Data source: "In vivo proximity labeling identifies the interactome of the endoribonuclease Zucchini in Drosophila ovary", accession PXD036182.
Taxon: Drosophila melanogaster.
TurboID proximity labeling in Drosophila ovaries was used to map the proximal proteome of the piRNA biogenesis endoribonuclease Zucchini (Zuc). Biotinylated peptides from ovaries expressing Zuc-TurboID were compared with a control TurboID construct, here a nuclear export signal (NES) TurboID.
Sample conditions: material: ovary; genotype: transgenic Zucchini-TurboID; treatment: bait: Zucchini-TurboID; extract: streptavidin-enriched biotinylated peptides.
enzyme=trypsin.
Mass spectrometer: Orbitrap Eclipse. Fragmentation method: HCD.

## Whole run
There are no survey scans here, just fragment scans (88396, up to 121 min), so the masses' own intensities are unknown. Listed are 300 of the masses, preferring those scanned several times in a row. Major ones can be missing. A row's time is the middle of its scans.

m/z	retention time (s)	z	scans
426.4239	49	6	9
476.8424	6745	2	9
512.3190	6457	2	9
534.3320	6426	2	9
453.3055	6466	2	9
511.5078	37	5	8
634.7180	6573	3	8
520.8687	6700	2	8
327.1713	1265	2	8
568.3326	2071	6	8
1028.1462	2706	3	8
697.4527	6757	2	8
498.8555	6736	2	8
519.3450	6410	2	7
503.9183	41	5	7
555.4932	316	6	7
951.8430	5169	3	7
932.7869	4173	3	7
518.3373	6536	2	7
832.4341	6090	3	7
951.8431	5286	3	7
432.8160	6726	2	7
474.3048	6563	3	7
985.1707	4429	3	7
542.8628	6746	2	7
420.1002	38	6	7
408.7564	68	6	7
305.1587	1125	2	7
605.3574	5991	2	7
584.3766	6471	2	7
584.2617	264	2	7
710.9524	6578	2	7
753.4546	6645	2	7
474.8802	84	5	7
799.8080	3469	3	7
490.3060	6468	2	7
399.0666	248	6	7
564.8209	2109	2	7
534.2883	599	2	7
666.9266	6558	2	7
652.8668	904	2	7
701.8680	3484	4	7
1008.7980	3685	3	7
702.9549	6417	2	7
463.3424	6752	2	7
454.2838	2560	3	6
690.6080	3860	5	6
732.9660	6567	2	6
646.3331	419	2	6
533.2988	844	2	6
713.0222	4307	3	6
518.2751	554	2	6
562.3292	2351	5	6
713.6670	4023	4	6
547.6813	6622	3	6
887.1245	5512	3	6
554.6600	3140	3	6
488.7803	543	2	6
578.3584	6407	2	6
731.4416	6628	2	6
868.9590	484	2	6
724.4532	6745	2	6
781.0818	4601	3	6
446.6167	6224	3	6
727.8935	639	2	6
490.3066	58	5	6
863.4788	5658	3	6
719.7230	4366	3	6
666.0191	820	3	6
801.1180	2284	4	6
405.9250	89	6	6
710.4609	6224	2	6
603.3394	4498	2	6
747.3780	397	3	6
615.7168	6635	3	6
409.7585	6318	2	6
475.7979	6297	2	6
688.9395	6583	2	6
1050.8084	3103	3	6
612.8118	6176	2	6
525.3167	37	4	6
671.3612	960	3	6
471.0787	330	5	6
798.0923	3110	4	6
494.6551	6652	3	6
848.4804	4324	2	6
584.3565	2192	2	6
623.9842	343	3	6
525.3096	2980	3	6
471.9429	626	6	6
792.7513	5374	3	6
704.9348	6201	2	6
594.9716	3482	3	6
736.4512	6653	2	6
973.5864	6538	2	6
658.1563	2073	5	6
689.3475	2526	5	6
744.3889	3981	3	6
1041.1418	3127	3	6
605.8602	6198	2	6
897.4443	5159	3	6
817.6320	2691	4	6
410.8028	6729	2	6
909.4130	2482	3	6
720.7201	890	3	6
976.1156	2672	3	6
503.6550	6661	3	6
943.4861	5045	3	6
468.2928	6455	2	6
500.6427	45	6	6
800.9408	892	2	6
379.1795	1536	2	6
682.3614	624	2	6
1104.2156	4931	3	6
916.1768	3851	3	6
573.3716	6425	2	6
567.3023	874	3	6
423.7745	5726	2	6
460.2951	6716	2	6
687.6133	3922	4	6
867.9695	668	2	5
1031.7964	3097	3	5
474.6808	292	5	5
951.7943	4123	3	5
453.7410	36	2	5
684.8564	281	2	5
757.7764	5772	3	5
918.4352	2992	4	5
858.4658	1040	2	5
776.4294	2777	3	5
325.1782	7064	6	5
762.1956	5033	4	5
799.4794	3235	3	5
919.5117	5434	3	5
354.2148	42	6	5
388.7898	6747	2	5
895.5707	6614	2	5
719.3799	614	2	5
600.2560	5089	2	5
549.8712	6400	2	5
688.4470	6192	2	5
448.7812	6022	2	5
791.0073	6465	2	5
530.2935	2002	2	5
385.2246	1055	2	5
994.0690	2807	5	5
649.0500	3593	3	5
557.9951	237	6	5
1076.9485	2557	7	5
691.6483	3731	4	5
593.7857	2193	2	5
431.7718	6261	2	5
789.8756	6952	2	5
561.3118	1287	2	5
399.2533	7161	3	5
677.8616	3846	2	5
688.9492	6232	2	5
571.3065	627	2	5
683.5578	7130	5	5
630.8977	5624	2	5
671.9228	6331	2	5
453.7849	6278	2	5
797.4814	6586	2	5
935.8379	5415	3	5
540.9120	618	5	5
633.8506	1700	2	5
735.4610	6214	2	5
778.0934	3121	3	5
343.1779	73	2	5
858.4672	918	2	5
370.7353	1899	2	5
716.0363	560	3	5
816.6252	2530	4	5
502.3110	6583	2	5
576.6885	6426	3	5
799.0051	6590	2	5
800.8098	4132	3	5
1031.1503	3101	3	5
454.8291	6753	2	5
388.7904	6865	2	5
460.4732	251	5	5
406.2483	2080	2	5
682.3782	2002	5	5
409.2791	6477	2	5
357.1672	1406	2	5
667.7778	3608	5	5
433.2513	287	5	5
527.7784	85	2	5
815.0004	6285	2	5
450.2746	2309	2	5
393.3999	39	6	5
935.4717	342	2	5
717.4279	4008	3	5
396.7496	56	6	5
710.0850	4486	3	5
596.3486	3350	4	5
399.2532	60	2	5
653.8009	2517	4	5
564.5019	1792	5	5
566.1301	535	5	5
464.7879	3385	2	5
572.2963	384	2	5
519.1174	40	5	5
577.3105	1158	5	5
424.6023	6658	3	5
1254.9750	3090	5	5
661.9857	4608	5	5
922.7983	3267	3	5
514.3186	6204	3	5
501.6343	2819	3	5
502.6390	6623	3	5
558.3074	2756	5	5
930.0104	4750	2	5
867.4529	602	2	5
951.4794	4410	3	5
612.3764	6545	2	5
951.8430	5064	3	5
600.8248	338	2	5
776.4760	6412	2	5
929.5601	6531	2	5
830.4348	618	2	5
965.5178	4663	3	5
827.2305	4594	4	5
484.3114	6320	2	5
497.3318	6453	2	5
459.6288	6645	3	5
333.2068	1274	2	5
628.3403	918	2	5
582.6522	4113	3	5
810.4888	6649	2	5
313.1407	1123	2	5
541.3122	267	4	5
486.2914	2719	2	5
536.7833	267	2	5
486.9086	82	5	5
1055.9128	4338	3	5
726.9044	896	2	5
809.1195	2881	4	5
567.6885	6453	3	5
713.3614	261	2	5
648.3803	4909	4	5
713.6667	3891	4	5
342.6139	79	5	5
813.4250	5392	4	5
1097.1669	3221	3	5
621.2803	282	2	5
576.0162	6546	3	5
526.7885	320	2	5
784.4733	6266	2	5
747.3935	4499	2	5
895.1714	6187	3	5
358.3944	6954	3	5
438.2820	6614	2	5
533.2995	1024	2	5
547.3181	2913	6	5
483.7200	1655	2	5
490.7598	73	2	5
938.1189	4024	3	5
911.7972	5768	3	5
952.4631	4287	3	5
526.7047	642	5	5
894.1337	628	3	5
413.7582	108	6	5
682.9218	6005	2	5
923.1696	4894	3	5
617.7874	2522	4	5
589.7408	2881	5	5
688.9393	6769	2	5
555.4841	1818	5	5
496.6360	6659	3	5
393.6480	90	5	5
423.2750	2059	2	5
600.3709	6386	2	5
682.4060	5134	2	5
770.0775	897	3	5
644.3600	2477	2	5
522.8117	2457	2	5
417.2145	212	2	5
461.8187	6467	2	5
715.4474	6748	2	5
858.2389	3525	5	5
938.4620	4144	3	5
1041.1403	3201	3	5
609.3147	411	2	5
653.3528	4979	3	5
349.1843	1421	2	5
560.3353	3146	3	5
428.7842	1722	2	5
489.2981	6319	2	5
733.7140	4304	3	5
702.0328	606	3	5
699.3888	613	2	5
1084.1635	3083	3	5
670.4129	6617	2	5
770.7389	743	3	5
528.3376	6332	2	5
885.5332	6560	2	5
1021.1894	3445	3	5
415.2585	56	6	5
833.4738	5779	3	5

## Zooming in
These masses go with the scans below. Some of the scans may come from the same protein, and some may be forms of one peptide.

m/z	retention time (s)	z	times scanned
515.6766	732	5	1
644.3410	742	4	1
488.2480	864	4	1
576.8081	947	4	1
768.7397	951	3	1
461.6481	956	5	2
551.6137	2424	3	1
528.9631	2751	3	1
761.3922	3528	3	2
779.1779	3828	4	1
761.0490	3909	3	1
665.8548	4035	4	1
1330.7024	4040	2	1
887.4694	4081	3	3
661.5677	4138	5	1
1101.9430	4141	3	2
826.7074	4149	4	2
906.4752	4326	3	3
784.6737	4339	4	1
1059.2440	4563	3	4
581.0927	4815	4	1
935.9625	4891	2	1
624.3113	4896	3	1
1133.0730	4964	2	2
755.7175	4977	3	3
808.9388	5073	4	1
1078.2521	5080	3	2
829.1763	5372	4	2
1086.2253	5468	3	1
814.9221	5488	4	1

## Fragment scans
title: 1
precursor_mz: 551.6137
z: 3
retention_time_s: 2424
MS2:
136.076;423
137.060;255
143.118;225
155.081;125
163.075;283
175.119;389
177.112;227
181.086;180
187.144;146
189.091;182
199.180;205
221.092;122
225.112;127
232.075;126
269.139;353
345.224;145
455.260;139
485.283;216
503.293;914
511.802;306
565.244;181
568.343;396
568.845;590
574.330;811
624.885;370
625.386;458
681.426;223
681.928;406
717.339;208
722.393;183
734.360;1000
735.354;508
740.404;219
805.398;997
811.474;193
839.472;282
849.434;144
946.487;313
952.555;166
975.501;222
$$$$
Peptide: YGAAMALGIAC[Carbamidomethyl]AGTGLR 0.99
Peak annotations: 136.076 -> immonium Y, 175.119 -> y1, 221.092 -> b2, 232.075 -> internal AC[Carbamidomethyl], 345.224 -> y3, 485.283 -> y5-H2O, 503.293 -> y5, 565.244 -> b6, 574.330 -> y6, 717.339 -> b8-H2O, 734.360 -> y7, 735.354 -> b8, 805.398 -> y8, 975.501 -> y10

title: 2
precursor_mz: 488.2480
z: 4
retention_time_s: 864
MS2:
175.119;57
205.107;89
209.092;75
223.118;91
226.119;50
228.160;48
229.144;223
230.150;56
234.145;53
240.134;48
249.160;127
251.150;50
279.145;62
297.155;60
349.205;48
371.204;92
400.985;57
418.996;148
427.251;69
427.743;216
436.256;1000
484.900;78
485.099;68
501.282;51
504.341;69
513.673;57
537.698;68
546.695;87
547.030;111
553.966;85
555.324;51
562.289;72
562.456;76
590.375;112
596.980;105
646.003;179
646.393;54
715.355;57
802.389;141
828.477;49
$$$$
Peptide: LYAKLHYC[Carbamidomethyl]VSC[Carbamidomethyl]AIHSK 0.90
Peak annotations: 234.145 -> y2, 249.160 -> a2, 371.204 -> y3, 555.324 -> y5, 715.355 -> y6, 802.389 -> y7

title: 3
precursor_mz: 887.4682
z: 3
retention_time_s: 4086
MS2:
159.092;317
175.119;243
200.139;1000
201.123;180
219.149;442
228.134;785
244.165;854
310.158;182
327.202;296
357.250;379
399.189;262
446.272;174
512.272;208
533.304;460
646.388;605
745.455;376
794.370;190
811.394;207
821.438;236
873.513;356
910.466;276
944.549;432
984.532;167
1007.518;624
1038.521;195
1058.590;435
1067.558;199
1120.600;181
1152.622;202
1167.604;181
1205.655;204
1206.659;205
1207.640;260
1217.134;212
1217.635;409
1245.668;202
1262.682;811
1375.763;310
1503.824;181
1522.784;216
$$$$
Peptide: NIVEAAAVRDITEASIWDSYVLPK 0.90
Peak annotations: 159.092 -> immonium W, 200.139 -> a2, 201.123 -> internal SI, 228.134 -> b2, 244.165 -> y2, 327.202 -> b3, 357.250 -> y3, 821.438 -> y7, 1007.518 -> y8, 1067.558 -> y19^2+, 1120.600 -> y9, 1167.604 -> y21^2+, 1207.640 -> y10, 1217.134 -> y22^2+, 1217.635 -> y22^2+ 13C, 1522.784 -> b15-H2O
Probable co-eluting peptide: FVPSVDINANVQIGFNAQVLSTGLR, 3+, precursor 887.14. Ions: 175.119 -> y1, 446.272 -> y4, 533.304 -> y5, 646.388 -> y6, 745.455 -> y7, 873.513 -> y8, 944.549 -> y9, 1058.590 -> y10, 1205.655 -> y11, 1262.682 -> y12, 1375.763 -> y13, 1503.824 -> y14

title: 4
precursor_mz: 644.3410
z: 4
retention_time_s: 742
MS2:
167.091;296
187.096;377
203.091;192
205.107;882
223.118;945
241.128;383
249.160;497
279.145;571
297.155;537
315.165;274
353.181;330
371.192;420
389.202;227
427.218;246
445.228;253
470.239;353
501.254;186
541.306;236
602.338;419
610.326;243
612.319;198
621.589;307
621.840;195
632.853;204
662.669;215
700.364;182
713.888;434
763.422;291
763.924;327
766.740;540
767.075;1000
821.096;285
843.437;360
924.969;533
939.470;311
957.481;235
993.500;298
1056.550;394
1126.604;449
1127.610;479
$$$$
Peptide: LYAKLHYC[Carbamidomethyl]VSC[Carbamidomethyl]AIHSKVVRNR 0.90
Peak annotations: 249.160 -> a2, 662.669 -> y16^3+, 700.364 -> y17^3+, 713.888 -> y12^2+, 763.422 -> y13^2+, 763.924 -> y13^2+ 13C, 766.740 -> y19^3+, 767.075 -> y19^3+ 13C, 821.096 -> y20^3+, 843.437 -> y14^2+, 924.969 -> y15^2+, 957.481 -> b16-H2O^2+, 993.500 -> y16^2+, 1056.550 -> b18-H2O^2+

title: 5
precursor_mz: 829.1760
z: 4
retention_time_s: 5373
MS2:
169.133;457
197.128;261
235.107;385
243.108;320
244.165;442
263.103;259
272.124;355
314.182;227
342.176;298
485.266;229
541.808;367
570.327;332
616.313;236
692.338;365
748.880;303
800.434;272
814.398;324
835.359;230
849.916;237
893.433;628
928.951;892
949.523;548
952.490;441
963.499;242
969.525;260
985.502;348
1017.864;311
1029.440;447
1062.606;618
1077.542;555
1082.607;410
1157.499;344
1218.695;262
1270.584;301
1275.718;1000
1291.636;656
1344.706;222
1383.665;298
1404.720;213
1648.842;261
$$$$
Peptide: FDPVNFVRQGALIASAMILIQH[Carbamidomethyl]TDQSC[Carbamidomethyl]PK 0.90
Peak annotations: 169.133 -> internal PV-CO, 197.128 -> internal PV, 235.107 -> a2, 244.165 -> y2, 263.103 -> b2, 616.313 -> b11^2+, 692.338 -> y11^2+, 748.880 -> y12^2+, 814.398 -> y13^2+, 835.359 -> y7, 849.916 -> y14^2+, 893.433 -> y15^2+, 928.951 -> y16^2+, 952.490 -> y25^3+, 985.502 -> y17^2+, 1017.864 -> y27^3+, 1029.440 -> y8, 1157.499 -> y9, 1270.584 -> y10, 1344.706 -> b12, 1383.665 -> y11

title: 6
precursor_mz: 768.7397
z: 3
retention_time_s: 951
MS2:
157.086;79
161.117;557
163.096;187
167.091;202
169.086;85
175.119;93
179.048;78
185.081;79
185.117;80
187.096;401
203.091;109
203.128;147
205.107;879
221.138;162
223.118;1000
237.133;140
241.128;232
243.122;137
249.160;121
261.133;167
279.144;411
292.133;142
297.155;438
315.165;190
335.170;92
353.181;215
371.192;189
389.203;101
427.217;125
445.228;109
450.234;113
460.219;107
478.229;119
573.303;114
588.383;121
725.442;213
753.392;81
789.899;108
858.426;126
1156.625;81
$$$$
Compared with scan 2, this peptide measures about 354.23 Da heavier. Moved by the same mass: that scan's y2 to 588.383 (y5 here), y3 to 725.442 (y6 here), y7 to 1156.625 (y10 here).
Peptide: LYAKLHYC[Carbamidomethyl]VSC[Carbamidomethyl]AIHSKVVR 0.90
Peak annotations: 175.119 -> y1, 249.160 -> a2, 588.383 -> y5, 725.442 -> y6, 789.899 -> y13^2+, 858.426 -> y14^2+, 1156.625 -> y10

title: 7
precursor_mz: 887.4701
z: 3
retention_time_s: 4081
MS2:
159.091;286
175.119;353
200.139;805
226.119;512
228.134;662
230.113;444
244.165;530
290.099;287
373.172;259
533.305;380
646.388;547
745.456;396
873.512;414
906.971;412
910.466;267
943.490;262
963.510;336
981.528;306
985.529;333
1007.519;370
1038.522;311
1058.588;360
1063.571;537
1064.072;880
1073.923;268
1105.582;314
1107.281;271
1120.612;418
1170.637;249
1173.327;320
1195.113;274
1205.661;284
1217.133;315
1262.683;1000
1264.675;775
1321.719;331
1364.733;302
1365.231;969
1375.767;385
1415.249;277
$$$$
Same precursor as scan 3 and at about the same time. Shared peaks include scan 3's b2, y2, y8, y9 and y22^2+.
Peptide: NIVEAAAVRDITEASIWDSYVLPK 0.60; something else 0.40
Peak annotations: 159.091 -> immonium W, 200.139 -> a2, 228.134 -> b2, 244.165 -> y2, 1007.519 -> y8, 1120.612 -> y9, 1217.133 -> y22^2+, 1264.675 -> y23-H2O^2+
Probable co-eluting peptide: FVPSVDINANVQIGFNAQVLSTGLR, 3+, precursor 887.14. Ions: 175.119 -> y1, 533.305 -> y5, 646.388 -> y6, 745.456 -> y7, 873.512 -> y8, 943.490 -> b9, 1058.588 -> y10, 1205.661 -> y11, 1262.683 -> y12, 1375.767 -> y13

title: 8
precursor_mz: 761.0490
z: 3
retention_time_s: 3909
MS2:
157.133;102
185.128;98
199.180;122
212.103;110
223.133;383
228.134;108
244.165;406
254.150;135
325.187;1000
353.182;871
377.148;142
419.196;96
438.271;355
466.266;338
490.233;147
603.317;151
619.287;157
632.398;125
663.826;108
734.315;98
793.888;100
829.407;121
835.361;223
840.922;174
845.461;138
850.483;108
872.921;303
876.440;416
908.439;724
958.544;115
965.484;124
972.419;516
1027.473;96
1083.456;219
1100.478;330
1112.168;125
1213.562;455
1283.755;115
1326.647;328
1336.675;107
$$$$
Peptide: [Gln->pyro-Glu]-QGALIASAM[Oxidation]ILIQHTDQSC[Carbamidomethyl]PK 0.99
Peak annotations: 157.133 -> internal AL-CO, 185.128 -> internal AL, 212.103 -> a3, 244.165 -> y2, 325.187 -> a4, 353.182 -> b4, 377.148 -> internal ASAM[Oxidation], 419.196 -> internal SAM[Oxidation]I, 438.271 -> a5, 466.266 -> b5, 619.287 -> y5, 663.826 -> y11^2+, 734.315 -> y6, 793.888 -> y13^2+, 829.407 -> y14^2+, 835.361 -> y7, 840.922 -> y15-CH4SO^2+, 872.921 -> y15^2+, 876.440 -> y16-CH4SO^2+, 908.439 -> y16^2+, 972.419 -> y8, 1083.456 -> y9-NH3, 1100.478 -> y9, 1213.562 -> y10, 1326.647 -> y11

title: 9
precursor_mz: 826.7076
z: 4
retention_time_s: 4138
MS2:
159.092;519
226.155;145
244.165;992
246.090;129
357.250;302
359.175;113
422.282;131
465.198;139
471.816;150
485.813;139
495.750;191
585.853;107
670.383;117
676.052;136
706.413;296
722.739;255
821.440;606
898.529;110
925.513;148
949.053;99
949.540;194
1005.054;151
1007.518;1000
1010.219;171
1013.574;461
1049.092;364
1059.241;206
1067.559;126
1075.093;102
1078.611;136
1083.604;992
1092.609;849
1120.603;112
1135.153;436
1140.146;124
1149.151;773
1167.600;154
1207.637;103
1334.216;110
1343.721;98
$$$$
Compared with scan 3, this peptide measures about 643.42 Da heavier. Shared peaks include that scan's y2, y3, y7, y8, y9, y10, y19^2+ and y21^2+.
Peptide: KFVIRNIVEAAAVRDITEASIWDSYVLPK 0.99
Peak annotations: 159.092 -> immonium W, 226.155 -> y2-H2O, 244.165 -> y2, 357.250 -> y3, 465.198 -> internal DSYV, 485.813 -> b8^2+, 495.750 -> y8-NH3^2+, 585.853 -> b10^2+, 676.052 -> b18^3+, 706.413 -> y6, 821.440 -> y7, 898.529 -> b16^2+, 949.053 -> b17^2+, 1005.054 -> b18-NH3^2+, 1007.518 -> y8, 1010.219 -> y27^3+, 1013.574 -> b18^2+, 1049.092 -> b19^2+, 1059.241 -> y28^3+, 1067.559 -> y19^2+, 1083.604 -> b20-H2O^2+, 1092.609 -> b20^2+, 1120.603 -> y9, 1140.146 -> b21-H2O^2+, 1149.151 -> b21^2+, 1167.600 -> y21^2+, 1207.637 -> y10, 1334.216 -> b24-H2O^2+

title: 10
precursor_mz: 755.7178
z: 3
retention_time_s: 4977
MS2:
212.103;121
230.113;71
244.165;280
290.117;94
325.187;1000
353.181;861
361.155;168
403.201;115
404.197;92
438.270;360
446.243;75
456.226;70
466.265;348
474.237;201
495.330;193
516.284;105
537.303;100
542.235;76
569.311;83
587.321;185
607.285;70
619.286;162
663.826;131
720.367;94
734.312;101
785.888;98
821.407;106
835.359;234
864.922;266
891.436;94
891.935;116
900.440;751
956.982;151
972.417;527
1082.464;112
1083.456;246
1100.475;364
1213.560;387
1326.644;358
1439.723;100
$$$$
Against scan 8, the neutral mass is about 15.99 Da lighter. Shared peaks include scan 8's y5, y6, y7, y8, y9, y10, y11 and y11^2+. Moved by the same mass, divided by the ion's charge: that scan's y13^2+ to 785.888, y14^2+ to 821.407, y15^2+ to 864.922, y16^2+ to 900.440.
Peptide: [Gln->pyro-Glu]-QGALIASAMILIQHTDQSC[Carbamidomethyl]PK 0.99
Peak annotations: 212.103 -> a3, 230.113 -> internal ASA, 244.165 -> y2, 290.117 -> internal SAM, 325.187 -> a4, 353.181 -> b4, 361.155 -> internal ASAM, 403.201 -> internal SAMI, 404.197 -> y3, 438.270 -> a5, 466.265 -> b5, 537.303 -> b6, 607.285 -> y10^2+, 619.286 -> y5, 663.826 -> y11^2+, 720.367 -> y12^2+, 734.312 -> y6, 785.888 -> y13^2+, 821.407 -> y14^2+, 835.359 -> y7, 864.922 -> y15^2+, 891.436 -> y16-H2O^2+, 891.935 -> y16-NH3^2+, 900.440 -> y16^2+, 956.982 -> y17^2+, 972.417 -> y8, 1082.464 -> y9-H2O, 1083.456 -> y9-NH3, 1100.475 -> y9, 1213.560 -> y10, 1326.644 -> y11, 1439.723 -> y12

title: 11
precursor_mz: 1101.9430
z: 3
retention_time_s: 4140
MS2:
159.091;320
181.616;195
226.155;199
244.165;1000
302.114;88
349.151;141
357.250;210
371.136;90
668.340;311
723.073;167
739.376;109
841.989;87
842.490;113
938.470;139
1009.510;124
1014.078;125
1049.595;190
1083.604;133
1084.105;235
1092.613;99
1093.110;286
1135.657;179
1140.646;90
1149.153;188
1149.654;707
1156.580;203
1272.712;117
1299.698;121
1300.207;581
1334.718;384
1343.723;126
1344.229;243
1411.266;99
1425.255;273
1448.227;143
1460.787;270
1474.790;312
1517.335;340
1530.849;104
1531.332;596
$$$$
Same neutral mass as scan 9, at another charge and at about the same time. Recurring here: that scan's b20^2+, b21^2+, y2 and y3.
Peptide: KFVIRNIVEAAAVRDITEASIWDSYVLPK 0.60; something else 0.40
Peak annotations: 159.091 -> immonium W, 226.155 -> y2-H2O, 244.165 -> y2, 357.250 -> y3, 841.989 -> b15^2+, 842.490 -> b15^2+ 13C, 938.470 -> y16-NH3^2+, 1083.604 -> b20-H2O^2+, 1084.105 -> b20-NH3^2+, 1092.613 -> b20^2+, 1140.646 -> b21-NH3^2+, 1149.153 -> b21^2+, 1299.698 -> b23^2+, 1334.718 -> b24-NH3^2+
Probable co-eluting peptide: ANYIVGGLRAGTVWVNTYNVFAAQAPFGGYK, 3+, precursor 1102.24. Ions: 349.151 -> b3, 668.340 -> y6, 739.376 -> y7, 1009.510 -> y10, 1156.580 -> y11, 1272.712 -> b13

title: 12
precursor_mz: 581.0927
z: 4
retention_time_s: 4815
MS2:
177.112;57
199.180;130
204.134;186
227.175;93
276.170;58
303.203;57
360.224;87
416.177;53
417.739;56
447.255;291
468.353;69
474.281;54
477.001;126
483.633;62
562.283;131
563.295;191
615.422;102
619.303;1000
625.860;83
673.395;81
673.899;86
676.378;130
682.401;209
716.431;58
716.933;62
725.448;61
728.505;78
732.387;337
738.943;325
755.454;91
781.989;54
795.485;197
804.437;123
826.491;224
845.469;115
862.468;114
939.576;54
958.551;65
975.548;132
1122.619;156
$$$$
Peptide: no peptide assigned
Part of the spectrum fits: RPFVIAAALQLGMSLR, 3+, precursor 581.68. Ions: 563.295 -> y5, 676.378 -> y6, 755.454 -> b7, 804.437 -> y7, 826.491 -> b8, 939.576 -> b9

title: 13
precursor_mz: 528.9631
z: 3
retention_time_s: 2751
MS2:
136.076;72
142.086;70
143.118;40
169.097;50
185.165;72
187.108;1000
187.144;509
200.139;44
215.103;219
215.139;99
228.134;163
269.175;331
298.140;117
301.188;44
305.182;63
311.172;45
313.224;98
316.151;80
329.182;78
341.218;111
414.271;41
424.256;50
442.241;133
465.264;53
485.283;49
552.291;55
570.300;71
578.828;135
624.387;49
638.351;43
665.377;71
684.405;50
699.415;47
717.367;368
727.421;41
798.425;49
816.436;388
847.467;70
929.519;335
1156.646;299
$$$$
Peptide: DVTIGGIIVFQHTGK 0.99
Peak annotations: 187.108 -> a2, 187.144 -> internal TI-CO, 215.103 -> b2, 215.139 -> internal TI, 228.134 -> internal IGG, 298.140 -> b3-H2O, 305.182 -> y3, 316.151 -> b3, 329.182 -> internal TIGG, 341.218 -> internal IGGI, 442.241 -> y4, 465.264 -> y8^2+, 552.291 -> y5-H2O, 570.300 -> y5, 578.828 -> y11^2+, 638.351 -> b7-H2O, 717.367 -> y6, 798.425 -> y7-H2O, 816.436 -> y7, 929.519 -> y8, 1156.646 -> y11

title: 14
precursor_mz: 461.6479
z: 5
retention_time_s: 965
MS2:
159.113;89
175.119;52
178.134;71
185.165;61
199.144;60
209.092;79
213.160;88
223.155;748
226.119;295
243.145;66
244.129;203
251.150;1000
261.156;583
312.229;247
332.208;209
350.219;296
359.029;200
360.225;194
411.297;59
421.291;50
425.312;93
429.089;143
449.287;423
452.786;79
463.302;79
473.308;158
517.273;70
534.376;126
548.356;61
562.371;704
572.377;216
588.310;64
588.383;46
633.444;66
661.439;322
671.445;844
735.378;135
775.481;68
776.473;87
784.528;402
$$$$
Peptide: LYAKLHYC[Carbamidomethyl]VSC[Carbamidomethyl]AIHSKVVR 0.60; something else 0.40
Peak annotations: 175.119 -> y1, 588.383 -> y5

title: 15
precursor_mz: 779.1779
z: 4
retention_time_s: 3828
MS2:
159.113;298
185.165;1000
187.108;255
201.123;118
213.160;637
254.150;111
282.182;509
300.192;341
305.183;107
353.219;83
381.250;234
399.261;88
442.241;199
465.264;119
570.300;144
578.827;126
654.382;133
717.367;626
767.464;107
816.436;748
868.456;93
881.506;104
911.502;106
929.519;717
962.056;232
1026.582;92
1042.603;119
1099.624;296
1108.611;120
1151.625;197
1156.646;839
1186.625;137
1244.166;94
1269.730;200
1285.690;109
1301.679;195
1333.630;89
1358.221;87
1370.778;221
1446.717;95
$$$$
Relative to scan 13, this peptide measures about 1528.82 Da heavier. Shared peaks include that scan's y4, y5, y6, y7, y8, y8^2+, y11 and y11^2+.
Peptide: VLSVIDGQSYEPLKDVTIGGIIVFQHTGK 0.99
Peak annotations: 185.165 -> a2, 187.108 -> y2-NH3, 201.123 -> internal LS, 213.160 -> b2, 282.182 -> b3-H2O, 300.192 -> b3, 305.183 -> y3, 381.250 -> b4-H2O, 399.261 -> b4, 442.241 -> y4, 465.264 -> y8^2+, 570.300 -> y5, 578.827 -> y11^2+, 654.382 -> internal PLKDVT, 717.367 -> y6, 816.436 -> y7, 911.502 -> y8-H2O, 929.519 -> y8, 962.056 -> y18^2+, 1026.582 -> y19^2+, 1042.603 -> y9, 1099.624 -> y10, 1151.625 -> y21^2+, 1156.646 -> y11, 1244.166 -> y23^2+, 1269.730 -> y12, 1301.679 -> y24^2+, 1358.221 -> y25^2+, 1370.778 -> y13

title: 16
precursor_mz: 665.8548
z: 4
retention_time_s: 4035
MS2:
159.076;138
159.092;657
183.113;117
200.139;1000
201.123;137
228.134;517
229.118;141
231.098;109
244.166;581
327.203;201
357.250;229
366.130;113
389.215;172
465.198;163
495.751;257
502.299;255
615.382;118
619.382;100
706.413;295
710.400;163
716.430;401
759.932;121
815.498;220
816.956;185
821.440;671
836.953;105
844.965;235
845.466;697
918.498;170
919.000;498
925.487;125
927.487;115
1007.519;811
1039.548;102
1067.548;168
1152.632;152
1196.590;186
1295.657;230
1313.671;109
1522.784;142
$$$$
The same neutral mass as scan 3, in a different charge state. The peaks in common include that scan's b2, b3, y2, y3, y7 and y8.
Peptide: NIVEAAAVRDITEASIWDSYVLPK 0.90
Peak annotations: 159.092 -> immonium W, 183.113 -> internal SI-H2O, 200.139 -> a2, 201.123 -> internal SI, 228.134 -> b2, 229.118 -> internal VE, 231.098 -> internal TE, 244.166 -> y2, 327.203 -> b3, 357.250 -> y3, 366.130 -> internal DSY, 465.198 -> internal DSYV, 495.751 -> y8-NH3^2+, 619.382 -> y5, 706.413 -> y6, 821.440 -> y7, 1007.519 -> y8, 1039.548 -> b10, 1152.632 -> b11, 1522.784 -> b15-H2O
Probable co-eluting peptide: SAFGNVNRWFVTILNQK, 3+, precursor 665.36. Ions: 159.076 -> b2, 389.215 -> y3, 502.299 -> y4, 615.382 -> y5, 716.430 -> y6, 815.498 -> y7

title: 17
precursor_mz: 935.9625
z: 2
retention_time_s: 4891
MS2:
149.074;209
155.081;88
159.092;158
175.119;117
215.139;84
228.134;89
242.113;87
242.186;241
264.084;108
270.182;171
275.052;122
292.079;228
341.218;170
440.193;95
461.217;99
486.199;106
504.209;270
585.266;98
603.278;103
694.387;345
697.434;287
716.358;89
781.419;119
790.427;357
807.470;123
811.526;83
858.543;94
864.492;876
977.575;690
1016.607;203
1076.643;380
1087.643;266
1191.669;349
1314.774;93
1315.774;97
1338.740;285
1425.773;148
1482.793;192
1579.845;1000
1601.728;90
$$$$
Peptide: MC[Carbamidomethyl]PGSFDVIGIFVSSVR 0.99
Peak annotations: 155.081 -> internal PG, 175.119 -> y1, 242.113 -> internal PGS, 264.084 -> a2, 270.182 -> internal VIG, 292.079 -> b2, 504.209 -> internal PGSFD, 603.278 -> internal PGSFDV, 694.387 -> y6, 781.419 -> y15-H2O^2+, 790.427 -> y15^2+, 807.470 -> y7, 864.492 -> y8, 977.575 -> y9, 1076.643 -> y10, 1191.669 -> y11, 1338.740 -> y12, 1425.773 -> y13, 1482.793 -> y14, 1579.845 -> y15

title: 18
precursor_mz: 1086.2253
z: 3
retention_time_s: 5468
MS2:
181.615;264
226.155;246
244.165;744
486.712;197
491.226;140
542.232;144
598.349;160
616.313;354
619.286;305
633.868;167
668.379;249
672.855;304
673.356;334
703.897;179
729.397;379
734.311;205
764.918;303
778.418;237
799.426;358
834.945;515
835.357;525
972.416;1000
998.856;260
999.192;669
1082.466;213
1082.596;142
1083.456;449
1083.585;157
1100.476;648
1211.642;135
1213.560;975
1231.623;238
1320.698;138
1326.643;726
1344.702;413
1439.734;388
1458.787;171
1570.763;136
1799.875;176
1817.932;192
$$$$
Compared with scan 5, this peptide measures about 57.02 Da lighter. The peaks in common include scan 5's b11^2+, b12, y2 and y7. Shifted by that mass, divided by the ion's charge: scan 5's y8 to 972.416, y9 to 1100.476, y10 to 1213.560, y11 to 1326.643, y27^3+ to 998.856.
Peptide: FDPVNFVRQGALIASAMILIQHTDQSC[Carbamidomethyl]PK 0.99
Peak annotations: 226.155 -> y2-H2O, 244.165 -> y2, 486.712 -> y8^2+, 491.226 -> y4, 542.232 -> y9-NH3^2+, 616.313 -> b11^2+, 619.286 -> y5, 672.855 -> b12^2+, 673.356 -> b12^2+ 13C, 729.397 -> b13^2+, 734.311 -> y6, 764.918 -> b14^2+, 799.426 -> b15-H2O^2+, 834.945 -> b16-H2O^2+, 835.357 -> y7, 972.416 -> y8, 998.856 -> y27^3+, 999.192 -> y27^3+ 13C, 1082.466 -> y9-H2O, 1083.456 -> y9-NH3, 1100.476 -> y9, 1213.560 -> y10, 1231.623 -> b11, 1326.643 -> y11, 1344.702 -> b12, 1439.734 -> y12, 1570.763 -> y13, 1799.875 -> y16, 1817.932 -> b17

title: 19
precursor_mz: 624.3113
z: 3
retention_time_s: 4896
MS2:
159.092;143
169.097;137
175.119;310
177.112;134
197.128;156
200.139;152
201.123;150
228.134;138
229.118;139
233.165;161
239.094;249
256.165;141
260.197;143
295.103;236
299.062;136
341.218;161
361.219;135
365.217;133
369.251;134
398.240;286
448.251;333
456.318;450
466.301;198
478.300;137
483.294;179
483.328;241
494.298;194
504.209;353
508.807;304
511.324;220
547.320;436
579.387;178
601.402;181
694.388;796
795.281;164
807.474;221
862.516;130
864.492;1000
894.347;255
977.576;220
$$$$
Same neutral mass as scan 17, at another charge and at about the same time. The peaks in common include that scan's y1, y6, y7, y8 and y9.
Peptide: MC[Carbamidomethyl]PGSFDVIGIFVSSVR 0.99
Peak annotations: 175.119 -> y1, 361.219 -> y3, 448.251 -> y4, 504.209 -> internal PGSFD, 547.320 -> y5, 694.388 -> y6, 795.281 -> b7, 807.474 -> y7, 864.492 -> y8, 894.347 -> b8, 977.576 -> y9

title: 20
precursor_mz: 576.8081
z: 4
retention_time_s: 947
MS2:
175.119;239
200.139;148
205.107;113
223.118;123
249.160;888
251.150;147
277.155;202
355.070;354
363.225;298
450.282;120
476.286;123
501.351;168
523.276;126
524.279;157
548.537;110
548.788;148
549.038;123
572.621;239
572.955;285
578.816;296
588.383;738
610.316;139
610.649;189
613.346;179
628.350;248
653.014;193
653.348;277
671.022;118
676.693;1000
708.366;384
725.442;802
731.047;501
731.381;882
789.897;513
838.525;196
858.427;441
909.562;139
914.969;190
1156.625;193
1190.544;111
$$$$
The same neutral mass as scan 6, at another charge and at about the same time. Recurring here: scan 6's y1, y5, y6, y10, y13^2+ and y14^2+.
Peptide: LYAKLHYC[Carbamidomethyl]VSC[Carbamidomethyl]AIHSKVVR 0.99
Peak annotations: 175.119 -> y1, 200.139 -> internal AK, 249.160 -> a2, 251.150 -> internal LH, 277.155 -> b2, 363.225 -> y6^2+, 450.282 -> internal AKLH, 476.286 -> b4, 501.351 -> y4, 548.537 -> y18^4+, 548.788 -> y18^4+ 13C, 549.038 -> y18^4+ 13C2, 572.621 -> y14^3+, 572.955 -> b14^3+, 578.816 -> y10^2+, 588.383 -> y5, 610.316 -> y15^3+, 610.649 -> y15^3+ 13C, 628.350 -> y11^2+, 653.014 -> y16^3+, 653.348 -> y16^3+ 13C, 676.693 -> y17^3+, 708.366 -> y12^2+, 725.442 -> y6, 731.047 -> y18^3+, 731.381 -> y18^3+ 13C, 789.897 -> y13^2+, 838.525 -> y7, 858.427 -> y14^2+, 909.562 -> y8, 914.969 -> y15^2+, 1156.625 -> y10

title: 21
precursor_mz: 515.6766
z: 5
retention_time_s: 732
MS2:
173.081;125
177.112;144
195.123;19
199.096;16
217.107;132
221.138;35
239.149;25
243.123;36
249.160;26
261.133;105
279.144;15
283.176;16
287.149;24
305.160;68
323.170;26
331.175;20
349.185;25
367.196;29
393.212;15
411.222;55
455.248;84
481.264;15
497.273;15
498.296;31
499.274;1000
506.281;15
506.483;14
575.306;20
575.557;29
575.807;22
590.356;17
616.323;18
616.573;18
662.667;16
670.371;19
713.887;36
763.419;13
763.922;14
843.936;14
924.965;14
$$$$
The same neutral mass as scan 4, in a different charge state and at about the same time. Shared peaks include scan 4's y12^2+, y13^2+, y15^2+ and y16^3+.
Peptide: LYAKLHYC[Carbamidomethyl]VSC[Carbamidomethyl]AIHSKVVRNR 0.90
Peak annotations: 249.160 -> a2, 498.296 -> y8^2+, 590.356 -> y10^2+, 662.667 -> y16^3+, 670.371 -> y11^2+, 713.887 -> y12^2+, 763.419 -> y13^2+, 763.922 -> y13^2+ 13C, 924.965 -> y15^2+

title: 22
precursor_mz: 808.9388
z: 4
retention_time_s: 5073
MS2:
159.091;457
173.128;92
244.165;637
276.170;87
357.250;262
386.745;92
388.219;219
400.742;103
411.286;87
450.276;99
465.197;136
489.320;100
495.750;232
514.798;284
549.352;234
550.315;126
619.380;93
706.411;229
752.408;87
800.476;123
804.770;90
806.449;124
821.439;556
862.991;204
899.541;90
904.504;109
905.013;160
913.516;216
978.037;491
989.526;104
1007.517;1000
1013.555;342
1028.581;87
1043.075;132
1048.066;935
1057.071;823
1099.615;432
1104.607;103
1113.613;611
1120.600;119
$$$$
Peptide: [Carbamidomethyl]-FVIRNIVEAAAVRDITEASIWDSYVLPK 0.30; something else 0.70
Peak annotations: 159.091 -> immonium W, 244.165 -> y2, 276.170 -> a2, 357.250 -> y3, 400.742 -> b6^2+, 450.276 -> b7^2+, 465.197 -> internal DSYV, 495.750 -> y8-NH3^2+, 514.798 -> b8^2+, 550.315 -> b9^2+, 619.380 -> y5, 706.411 -> y6, 800.476 -> b6, 804.770 -> b21^3+, 806.449 -> b14^2+, 821.439 -> y7, 862.991 -> b15^2+, 899.541 -> b7, 904.504 -> b16-H2O^2+, 905.013 -> b16-H2O^2+ 13C, 913.516 -> b16^2+, 978.037 -> b17^2+, 1007.517 -> y8, 1013.555 -> b18^2+, 1028.581 -> b8, 1048.066 -> b19-H2O^2+, 1057.071 -> b19^2+, 1099.615 -> b9, 1104.607 -> b20-H2O^2+, 1113.613 -> b20^2+, 1120.600 -> y9

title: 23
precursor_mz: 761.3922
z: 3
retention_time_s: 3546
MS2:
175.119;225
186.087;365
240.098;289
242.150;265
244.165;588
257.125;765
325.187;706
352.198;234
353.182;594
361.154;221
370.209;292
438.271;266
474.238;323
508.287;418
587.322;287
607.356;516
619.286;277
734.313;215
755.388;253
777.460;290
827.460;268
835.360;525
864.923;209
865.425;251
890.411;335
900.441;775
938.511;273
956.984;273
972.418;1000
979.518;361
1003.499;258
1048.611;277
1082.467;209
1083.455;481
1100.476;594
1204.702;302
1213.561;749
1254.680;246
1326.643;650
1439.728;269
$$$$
Against scan 10, this peptide measures about 17.02 Da heavier. Shared peaks include that scan's y8, y9, y10, y11, y12, y15^2+, y16^2+ and y17^2+. Moved by the same mass: that scan's b4 to 370.209.
Peptide: QGALIASAMILIQHTDQSC[Carbamidomethyl]PK 0.99
Peak annotations: 186.087 -> b2, 240.098 -> b3-NH3, 242.150 -> internal IQ, 244.165 -> y2, 257.125 -> b3, 352.198 -> b4-H2O, 353.182 -> b4-NH3, 361.154 -> internal ASAM, 370.209 -> b4, 619.286 -> y5, 734.313 -> y6, 755.388 -> precursor-H2O^3+, 835.360 -> y7, 864.923 -> y15^2+, 865.425 -> y15^2+ 13C, 900.441 -> y16^2+, 938.511 -> b10-H2O, 956.984 -> y17^2+, 972.418 -> y8, 1082.467 -> y9-H2O, 1083.455 -> y9-NH3, 1100.476 -> y9, 1213.561 -> y10, 1326.643 -> y11, 1439.728 -> y12

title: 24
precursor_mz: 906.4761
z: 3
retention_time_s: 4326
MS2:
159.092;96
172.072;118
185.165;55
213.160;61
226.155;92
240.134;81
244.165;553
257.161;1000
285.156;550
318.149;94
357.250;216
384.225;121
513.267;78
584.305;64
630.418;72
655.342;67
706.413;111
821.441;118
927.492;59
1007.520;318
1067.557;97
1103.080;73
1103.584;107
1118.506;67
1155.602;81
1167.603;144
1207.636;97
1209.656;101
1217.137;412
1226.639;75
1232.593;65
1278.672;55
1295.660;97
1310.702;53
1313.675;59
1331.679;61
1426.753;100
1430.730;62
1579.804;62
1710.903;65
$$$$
Compared with scan 16, the neutral mass is about 57.02 Da heavier. Recurring here: scan 16's y2, y3, y6, y7 and y8. Moved by the same mass: scan 16's b2 to 285.156, b3 to 384.225, b11 to 1209.656.
Peptide: [Carbamidomethyl]-NIVEAAAVRDITEASIWDSYVLPK 0.90
Peak annotations: 159.092 -> immonium W, 172.072 -> b1, 185.165 -> internal IV-CO, 213.160 -> internal IV, 226.155 -> y2-H2O, 244.165 -> y2, 257.161 -> a2, 285.156 -> b2, 357.250 -> y3, 384.225 -> b3, 513.267 -> b4, 584.305 -> b5, 655.342 -> b6, 706.413 -> y6, 821.441 -> y7, 1007.520 -> y8, 1067.557 -> y19^2+, 1103.080 -> y20^2+, 1103.584 -> y9-NH3, 1167.603 -> y21^2+, 1207.636 -> y10, 1209.656 -> b11, 1217.137 -> y22^2+, 1278.672 -> y11, 1310.702 -> b12, 1579.804 -> b15-H2O, 1710.903 -> b16

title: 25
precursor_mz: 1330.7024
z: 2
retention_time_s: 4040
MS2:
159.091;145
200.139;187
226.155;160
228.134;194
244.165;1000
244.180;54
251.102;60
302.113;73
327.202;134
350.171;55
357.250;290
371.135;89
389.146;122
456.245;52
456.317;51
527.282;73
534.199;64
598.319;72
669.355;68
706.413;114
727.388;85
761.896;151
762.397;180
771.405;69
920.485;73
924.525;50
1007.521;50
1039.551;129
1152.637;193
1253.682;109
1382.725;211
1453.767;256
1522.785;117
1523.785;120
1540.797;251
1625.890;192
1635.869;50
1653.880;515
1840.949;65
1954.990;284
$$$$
The same neutral mass as scan 16, in a different charge state and at about the same time. Recurring here: that scan's b2, b3, b10, b11, y2, y3, y6 and y8.
Peptide: NIVEAAAVRDITEASIWDSYVLPK 0.99
Peak annotations: 159.091 -> immonium W, 200.139 -> a2, 226.155 -> y2-H2O, 228.134 -> b2, 244.165 -> y2, 251.102 -> internal SY, 302.113 -> internal WD, 327.202 -> b3, 350.171 -> internal SYV, 357.250 -> y3, 371.135 -> internal WDS-H2O, 389.146 -> internal WDS, 456.245 -> b4, 456.317 -> y4, 527.282 -> b5, 598.319 -> b6, 669.355 -> b7, 706.413 -> y6, 727.388 -> b14^2+, 761.896 -> b15-H2O^2+, 762.397 -> b15-H2O^2+ 13C, 920.485 -> b17^2+, 924.525 -> b9, 1007.521 -> y8, 1039.551 -> b10, 1152.637 -> b11, 1253.682 -> b12, 1382.725 -> b13, 1453.767 -> b14, 1522.785 -> b15-H2O, 1523.785 -> b15-H2O 13C, 1540.797 -> b15, 1625.890 -> a16, 1635.869 -> b16-H2O, 1653.880 -> b16, 1954.990 -> b18

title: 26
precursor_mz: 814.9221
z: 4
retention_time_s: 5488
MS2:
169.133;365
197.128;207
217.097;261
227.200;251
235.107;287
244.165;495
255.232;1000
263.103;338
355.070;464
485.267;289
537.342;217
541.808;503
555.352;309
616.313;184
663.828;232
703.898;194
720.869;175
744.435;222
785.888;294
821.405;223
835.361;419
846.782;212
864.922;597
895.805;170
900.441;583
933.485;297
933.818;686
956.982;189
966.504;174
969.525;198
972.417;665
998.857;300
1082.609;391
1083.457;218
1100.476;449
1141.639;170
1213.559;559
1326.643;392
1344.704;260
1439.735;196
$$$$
Same neutral mass as scan 18, in a different charge state and at about the same time. Recurring here: that scan's y2, y7, y8, y9, y10, y11, y12 and y27^3+.
Peptide: FDPVNFVRQGALIASAMILIQHTDQSC[Carbamidomethyl]PK 0.99
Peak annotations: 169.133 -> internal PV-CO, 197.128 -> internal PV, 235.107 -> a2, 244.165 -> y2, 263.103 -> b2, 616.313 -> b11^2+, 663.828 -> y11^2+, 785.888 -> y13^2+, 821.405 -> y14^2+, 835.361 -> y7, 864.922 -> y15^2+, 900.441 -> y16^2+, 933.485 -> y25^3+, 933.818 -> y25^3+ 13C, 956.982 -> y17^2+, 966.504 -> y26^3+, 972.417 -> y8, 998.857 -> y27^3+, 1083.457 -> y9-NH3, 1100.476 -> y9, 1213.559 -> y10, 1326.643 -> y11, 1344.704 -> b12, 1439.735 -> y12

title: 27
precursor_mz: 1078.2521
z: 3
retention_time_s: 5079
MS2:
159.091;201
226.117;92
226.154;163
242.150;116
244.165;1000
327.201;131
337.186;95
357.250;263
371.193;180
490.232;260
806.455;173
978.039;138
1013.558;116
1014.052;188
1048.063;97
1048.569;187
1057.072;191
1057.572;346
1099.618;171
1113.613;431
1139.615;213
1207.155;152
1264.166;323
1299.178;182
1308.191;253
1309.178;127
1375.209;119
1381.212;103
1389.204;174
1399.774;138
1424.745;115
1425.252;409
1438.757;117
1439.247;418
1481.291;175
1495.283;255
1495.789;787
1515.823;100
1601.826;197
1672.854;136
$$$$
Peptide: unknown

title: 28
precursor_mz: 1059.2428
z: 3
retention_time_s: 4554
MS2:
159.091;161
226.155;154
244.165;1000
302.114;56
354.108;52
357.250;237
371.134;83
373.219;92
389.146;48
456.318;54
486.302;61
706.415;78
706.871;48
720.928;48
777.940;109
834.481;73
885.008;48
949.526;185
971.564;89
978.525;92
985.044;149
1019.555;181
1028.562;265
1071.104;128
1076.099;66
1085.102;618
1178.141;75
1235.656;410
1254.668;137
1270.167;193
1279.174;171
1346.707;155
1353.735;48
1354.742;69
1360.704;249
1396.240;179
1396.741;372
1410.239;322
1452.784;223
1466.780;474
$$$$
Against scan 9, this peptide measures about 128.09 Da lighter. Shared peaks include that scan's y2, y3 and y6. Shifted by that mass, divided by the ion's charge: scan 9's b16^2+ to 834.481 (b15^2+ here), b17^2+ to 885.008 (b16^2+ here), b18^2+ to 949.526 (b17^2+ here), b19^2+ to 985.044 (b18^2+ here), b20^2+ to 1028.562 (b19^2+ here).
Peptide: FVIRNIVEAAAVRDITEASIWDSYVLPK 0.99
Peak annotations: 159.091 -> immonium W, 226.155 -> y2-H2O, 244.165 -> y2, 302.114 -> internal WD, 357.250 -> y3, 371.134 -> internal WDS-H2O, 389.146 -> internal WDS, 456.318 -> y4, 706.415 -> y6, 777.940 -> b14^2+, 834.481 -> b15^2+, 885.008 -> b16^2+, 949.526 -> b17^2+, 971.564 -> b8, 985.044 -> b18^2+, 1019.555 -> b19-H2O^2+, 1028.562 -> b19^2+, 1076.099 -> b20-H2O^2+, 1085.102 -> b20^2+, 1178.141 -> b21^2+, 1235.656 -> b22^2+, 1270.167 -> b23-H2O^2+, 1279.174 -> b23^2+, 1360.704 -> b24^2+, 1410.239 -> b25^2+, 1466.780 -> b26^2+

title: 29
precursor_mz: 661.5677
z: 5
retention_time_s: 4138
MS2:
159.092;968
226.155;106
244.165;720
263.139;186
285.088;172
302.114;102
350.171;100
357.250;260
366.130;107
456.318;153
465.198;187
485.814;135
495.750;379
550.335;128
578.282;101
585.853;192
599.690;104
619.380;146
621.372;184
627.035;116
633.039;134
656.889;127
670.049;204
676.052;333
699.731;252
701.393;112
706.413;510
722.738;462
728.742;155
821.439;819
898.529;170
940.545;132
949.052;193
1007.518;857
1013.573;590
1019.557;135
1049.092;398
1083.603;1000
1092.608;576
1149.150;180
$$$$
The same neutral mass as scan 9, at another charge and at about the same time. Recurring here: scan 9's b19^2+, b20^2+, b21^2+, y2, y3, y6, y7 and y8.
Peptide: KFVIRNIVEAAAVRDITEASIWDSYVLPK 0.99
Peak annotations: 159.092 -> immonium W, 226.155 -> y2-H2O, 244.165 -> y2, 263.139 -> internal YV, 302.114 -> internal WD, 350.171 -> internal SYV, 357.250 -> y3, 366.130 -> internal DSY, 456.318 -> y4, 465.198 -> internal DSYV, 485.814 -> b8^2+, 495.750 -> y8-NH3^2+, 550.335 -> b9^2+, 585.853 -> b10^2+, 619.380 -> y5, 621.372 -> b11^2+, 633.039 -> b17^3+, 656.889 -> b12^2+, 676.052 -> b18^3+, 699.731 -> b19^3+, 706.413 -> y6, 728.742 -> b20^3+, 821.439 -> y7, 898.529 -> b16^2+, 940.545 -> b17-NH3^2+, 949.052 -> b17^2+, 1007.518 -> y8, 1013.573 -> b18^2+, 1049.092 -> b19^2+, 1083.603 -> b20-H2O^2+, 1092.608 -> b20^2+, 1149.150 -> b21^2+

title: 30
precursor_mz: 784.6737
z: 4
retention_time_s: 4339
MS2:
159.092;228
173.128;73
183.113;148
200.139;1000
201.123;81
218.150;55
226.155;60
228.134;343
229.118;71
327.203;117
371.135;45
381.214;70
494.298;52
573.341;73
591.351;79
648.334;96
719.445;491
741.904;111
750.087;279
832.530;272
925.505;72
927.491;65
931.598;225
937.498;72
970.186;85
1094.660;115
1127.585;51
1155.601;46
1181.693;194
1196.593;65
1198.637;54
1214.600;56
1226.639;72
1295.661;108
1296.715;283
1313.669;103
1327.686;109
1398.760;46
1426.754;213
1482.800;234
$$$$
Relative to scan 25, the neutral mass is about 475.28 Da heavier. Shared peaks include scan 25's b2 and b3. Shifted by that mass: scan 25's y2 to 719.445 (y6 here), y3 to 832.530 (y7 here), y4 to 931.598 (y8 here), y6 to 1181.693 (y10 here), y8 to 1482.800 (y12 here).
Peptide: NIVEAAAVRDITEASIWDSYVLPKLYAK 0.90
Peak annotations: 159.092 -> immonium W, 200.139 -> a2, 201.123 -> y2-NH3, 218.150 -> y2, 226.155 -> internal PK, 228.134 -> b2, 229.118 -> internal VE, 327.203 -> b3, 381.214 -> y3, 494.298 -> y4, 573.341 -> internal PKLYA, 591.351 -> y10^2+, 719.445 -> y6, 741.904 -> y12^2+, 832.530 -> y7, 931.598 -> y8, 970.186 -> y26^3+, 1094.660 -> y9, 1181.693 -> y10, 1296.715 -> y11, 1482.800 -> y12

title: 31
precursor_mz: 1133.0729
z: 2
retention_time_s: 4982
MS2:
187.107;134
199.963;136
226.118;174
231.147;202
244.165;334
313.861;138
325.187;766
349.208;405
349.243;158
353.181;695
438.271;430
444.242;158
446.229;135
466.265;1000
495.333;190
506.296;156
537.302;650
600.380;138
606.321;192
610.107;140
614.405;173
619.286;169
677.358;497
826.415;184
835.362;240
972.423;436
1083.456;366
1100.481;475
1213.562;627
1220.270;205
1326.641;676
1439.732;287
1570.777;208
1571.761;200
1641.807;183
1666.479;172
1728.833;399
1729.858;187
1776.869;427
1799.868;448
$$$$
The same neutral mass as scan 10, at another charge and at about the same time. Recurring here: scan 10's y2, y5, y7, y8, y9, y10, y11 and y12.
Peptide: [Gln->pyro-Glu]-QGALIASAMILIQHTDQSC[Carbamidomethyl]PK 0.99
Peak annotations: 244.165 -> y2, 325.187 -> a4, 353.181 -> b4, 438.271 -> a5, 466.265 -> b5, 537.302 -> b6, 606.321 -> b7-H2O, 619.286 -> y5, 677.358 -> b8-H2O, 826.415 -> b9, 835.362 -> y7, 972.423 -> y8, 1083.456 -> y9-NH3, 1100.481 -> y9, 1213.562 -> y10, 1326.641 -> y11, 1439.732 -> y12, 1570.777 -> y13, 1641.807 -> y14, 1728.833 -> y15, 1799.868 -> y16

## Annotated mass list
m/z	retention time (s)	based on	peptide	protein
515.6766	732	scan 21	LYAKLHYC[Carbamidomethyl]VSC[Carbamidomethyl]AIHSKVVRNR	RpS26
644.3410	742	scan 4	LYAKLHYC[Carbamidomethyl]VSC[Carbamidomethyl]AIHSKVVRNR	RpS26
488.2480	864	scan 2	LYAKLHYC[Carbamidomethyl]VSC[Carbamidomethyl]AIHSK	RpS26
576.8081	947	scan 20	LYAKLHYC[Carbamidomethyl]VSC[Carbamidomethyl]AIHSKVVR	RpS26
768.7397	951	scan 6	LYAKLHYC[Carbamidomethyl]VSC[Carbamidomethyl]AIHSKVVR	RpS26
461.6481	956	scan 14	LYAKLHYC[Carbamidomethyl]VSC[Carbamidomethyl]AIHSKVVR (uncertain)	RpS26, if the peptide is right
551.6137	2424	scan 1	YGAAMALGIAC[Carbamidomethyl]AGTGLR	Rpn2
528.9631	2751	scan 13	DVTIGGIIVFQHTGK	Rpn2
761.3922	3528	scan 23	QGALIASAMILIQHTDQSC[Carbamidomethyl]PK	Rpn2
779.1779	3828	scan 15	VLSVIDGQSYEPLKDVTIGGIIVFQHTGK	Rpn2
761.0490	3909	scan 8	[Gln->pyro-Glu]-QGALIASAM[Oxidation]ILIQHTDQSC[Carbamidomethyl]PK	Rpn2
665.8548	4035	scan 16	NIVEAAAVRDITEASIWDSYVLPK	RpS26
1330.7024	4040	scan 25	NIVEAAAVRDITEASIWDSYVLPK	RpS26
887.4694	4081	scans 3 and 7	NIVEAAAVRDITEASIWDSYVLPK	RpS26
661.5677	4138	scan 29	KFVIRNIVEAAAVRDITEASIWDSYVLPK	RpS26
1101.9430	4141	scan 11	KFVIRNIVEAAAVRDITEASIWDSYVLPK (uncertain)	RpS26, if the peptide is right
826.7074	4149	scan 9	KFVIRNIVEAAAVRDITEASIWDSYVLPK	RpS26
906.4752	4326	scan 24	[Carbamidomethyl]-NIVEAAAVRDITEASIWDSYVLPK	RpS26
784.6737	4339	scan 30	NIVEAAAVRDITEASIWDSYVLPKLYAK	RpS26
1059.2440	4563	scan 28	FVIRNIVEAAAVRDITEASIWDSYVLPK	RpS26
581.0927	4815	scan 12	no label	-
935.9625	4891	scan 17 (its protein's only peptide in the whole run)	MC[Carbamidomethyl]PGSFDVIGIFVSSVR	CG10616 (rests on one peptide)
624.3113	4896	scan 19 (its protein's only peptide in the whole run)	MC[Carbamidomethyl]PGSFDVIGIFVSSVR	CG10616 (rests on one peptide)
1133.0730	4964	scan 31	[Gln->pyro-Glu]-QGALIASAMILIQHTDQSC[Carbamidomethyl]PK	Rpn2
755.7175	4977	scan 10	[Gln->pyro-Glu]-QGALIASAMILIQHTDQSC[Carbamidomethyl]PK	Rpn2
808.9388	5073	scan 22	[Carbamidomethyl]-FVIRNIVEAAAVRDITEASIWDSYVLPK (only a guess)	RpS26, if the peptide is right
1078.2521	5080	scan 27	no label	-
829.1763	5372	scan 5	FDPVNFVRQGALIASAMILIQH[Carbamidomethyl]TDQSC[Carbamidomethyl]PK	Rpn2
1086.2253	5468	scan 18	FDPVNFVRQGALIASAMILIQHTDQSC[Carbamidomethyl]PK	Rpn2
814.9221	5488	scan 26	FDPVNFVRQGALIASAMILIQHTDQSC[Carbamidomethyl]PK	Rpn2

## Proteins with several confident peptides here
- Scans 1, 5, 8, 10, 13, 15, 18, 23, 26 and 31: 5 peptides of 26S proteasome non-ATPase regulatory subunit 1 (Rpn2, Q9V3P6). These scans cover residues 665-681, 693-721 and 958-986 of its 1020 residues.
- Scans 2, 3, 4, 6, 9, 16, 20, 21, 24, 25, 28, 29 and 30: 7 peptides of Small ribosomal subunit protein eS26 (RpS26, P13008). These scans cover residues 38-87 of its 114 residues. Scans 7, 11, 14 and 22 may belong here too.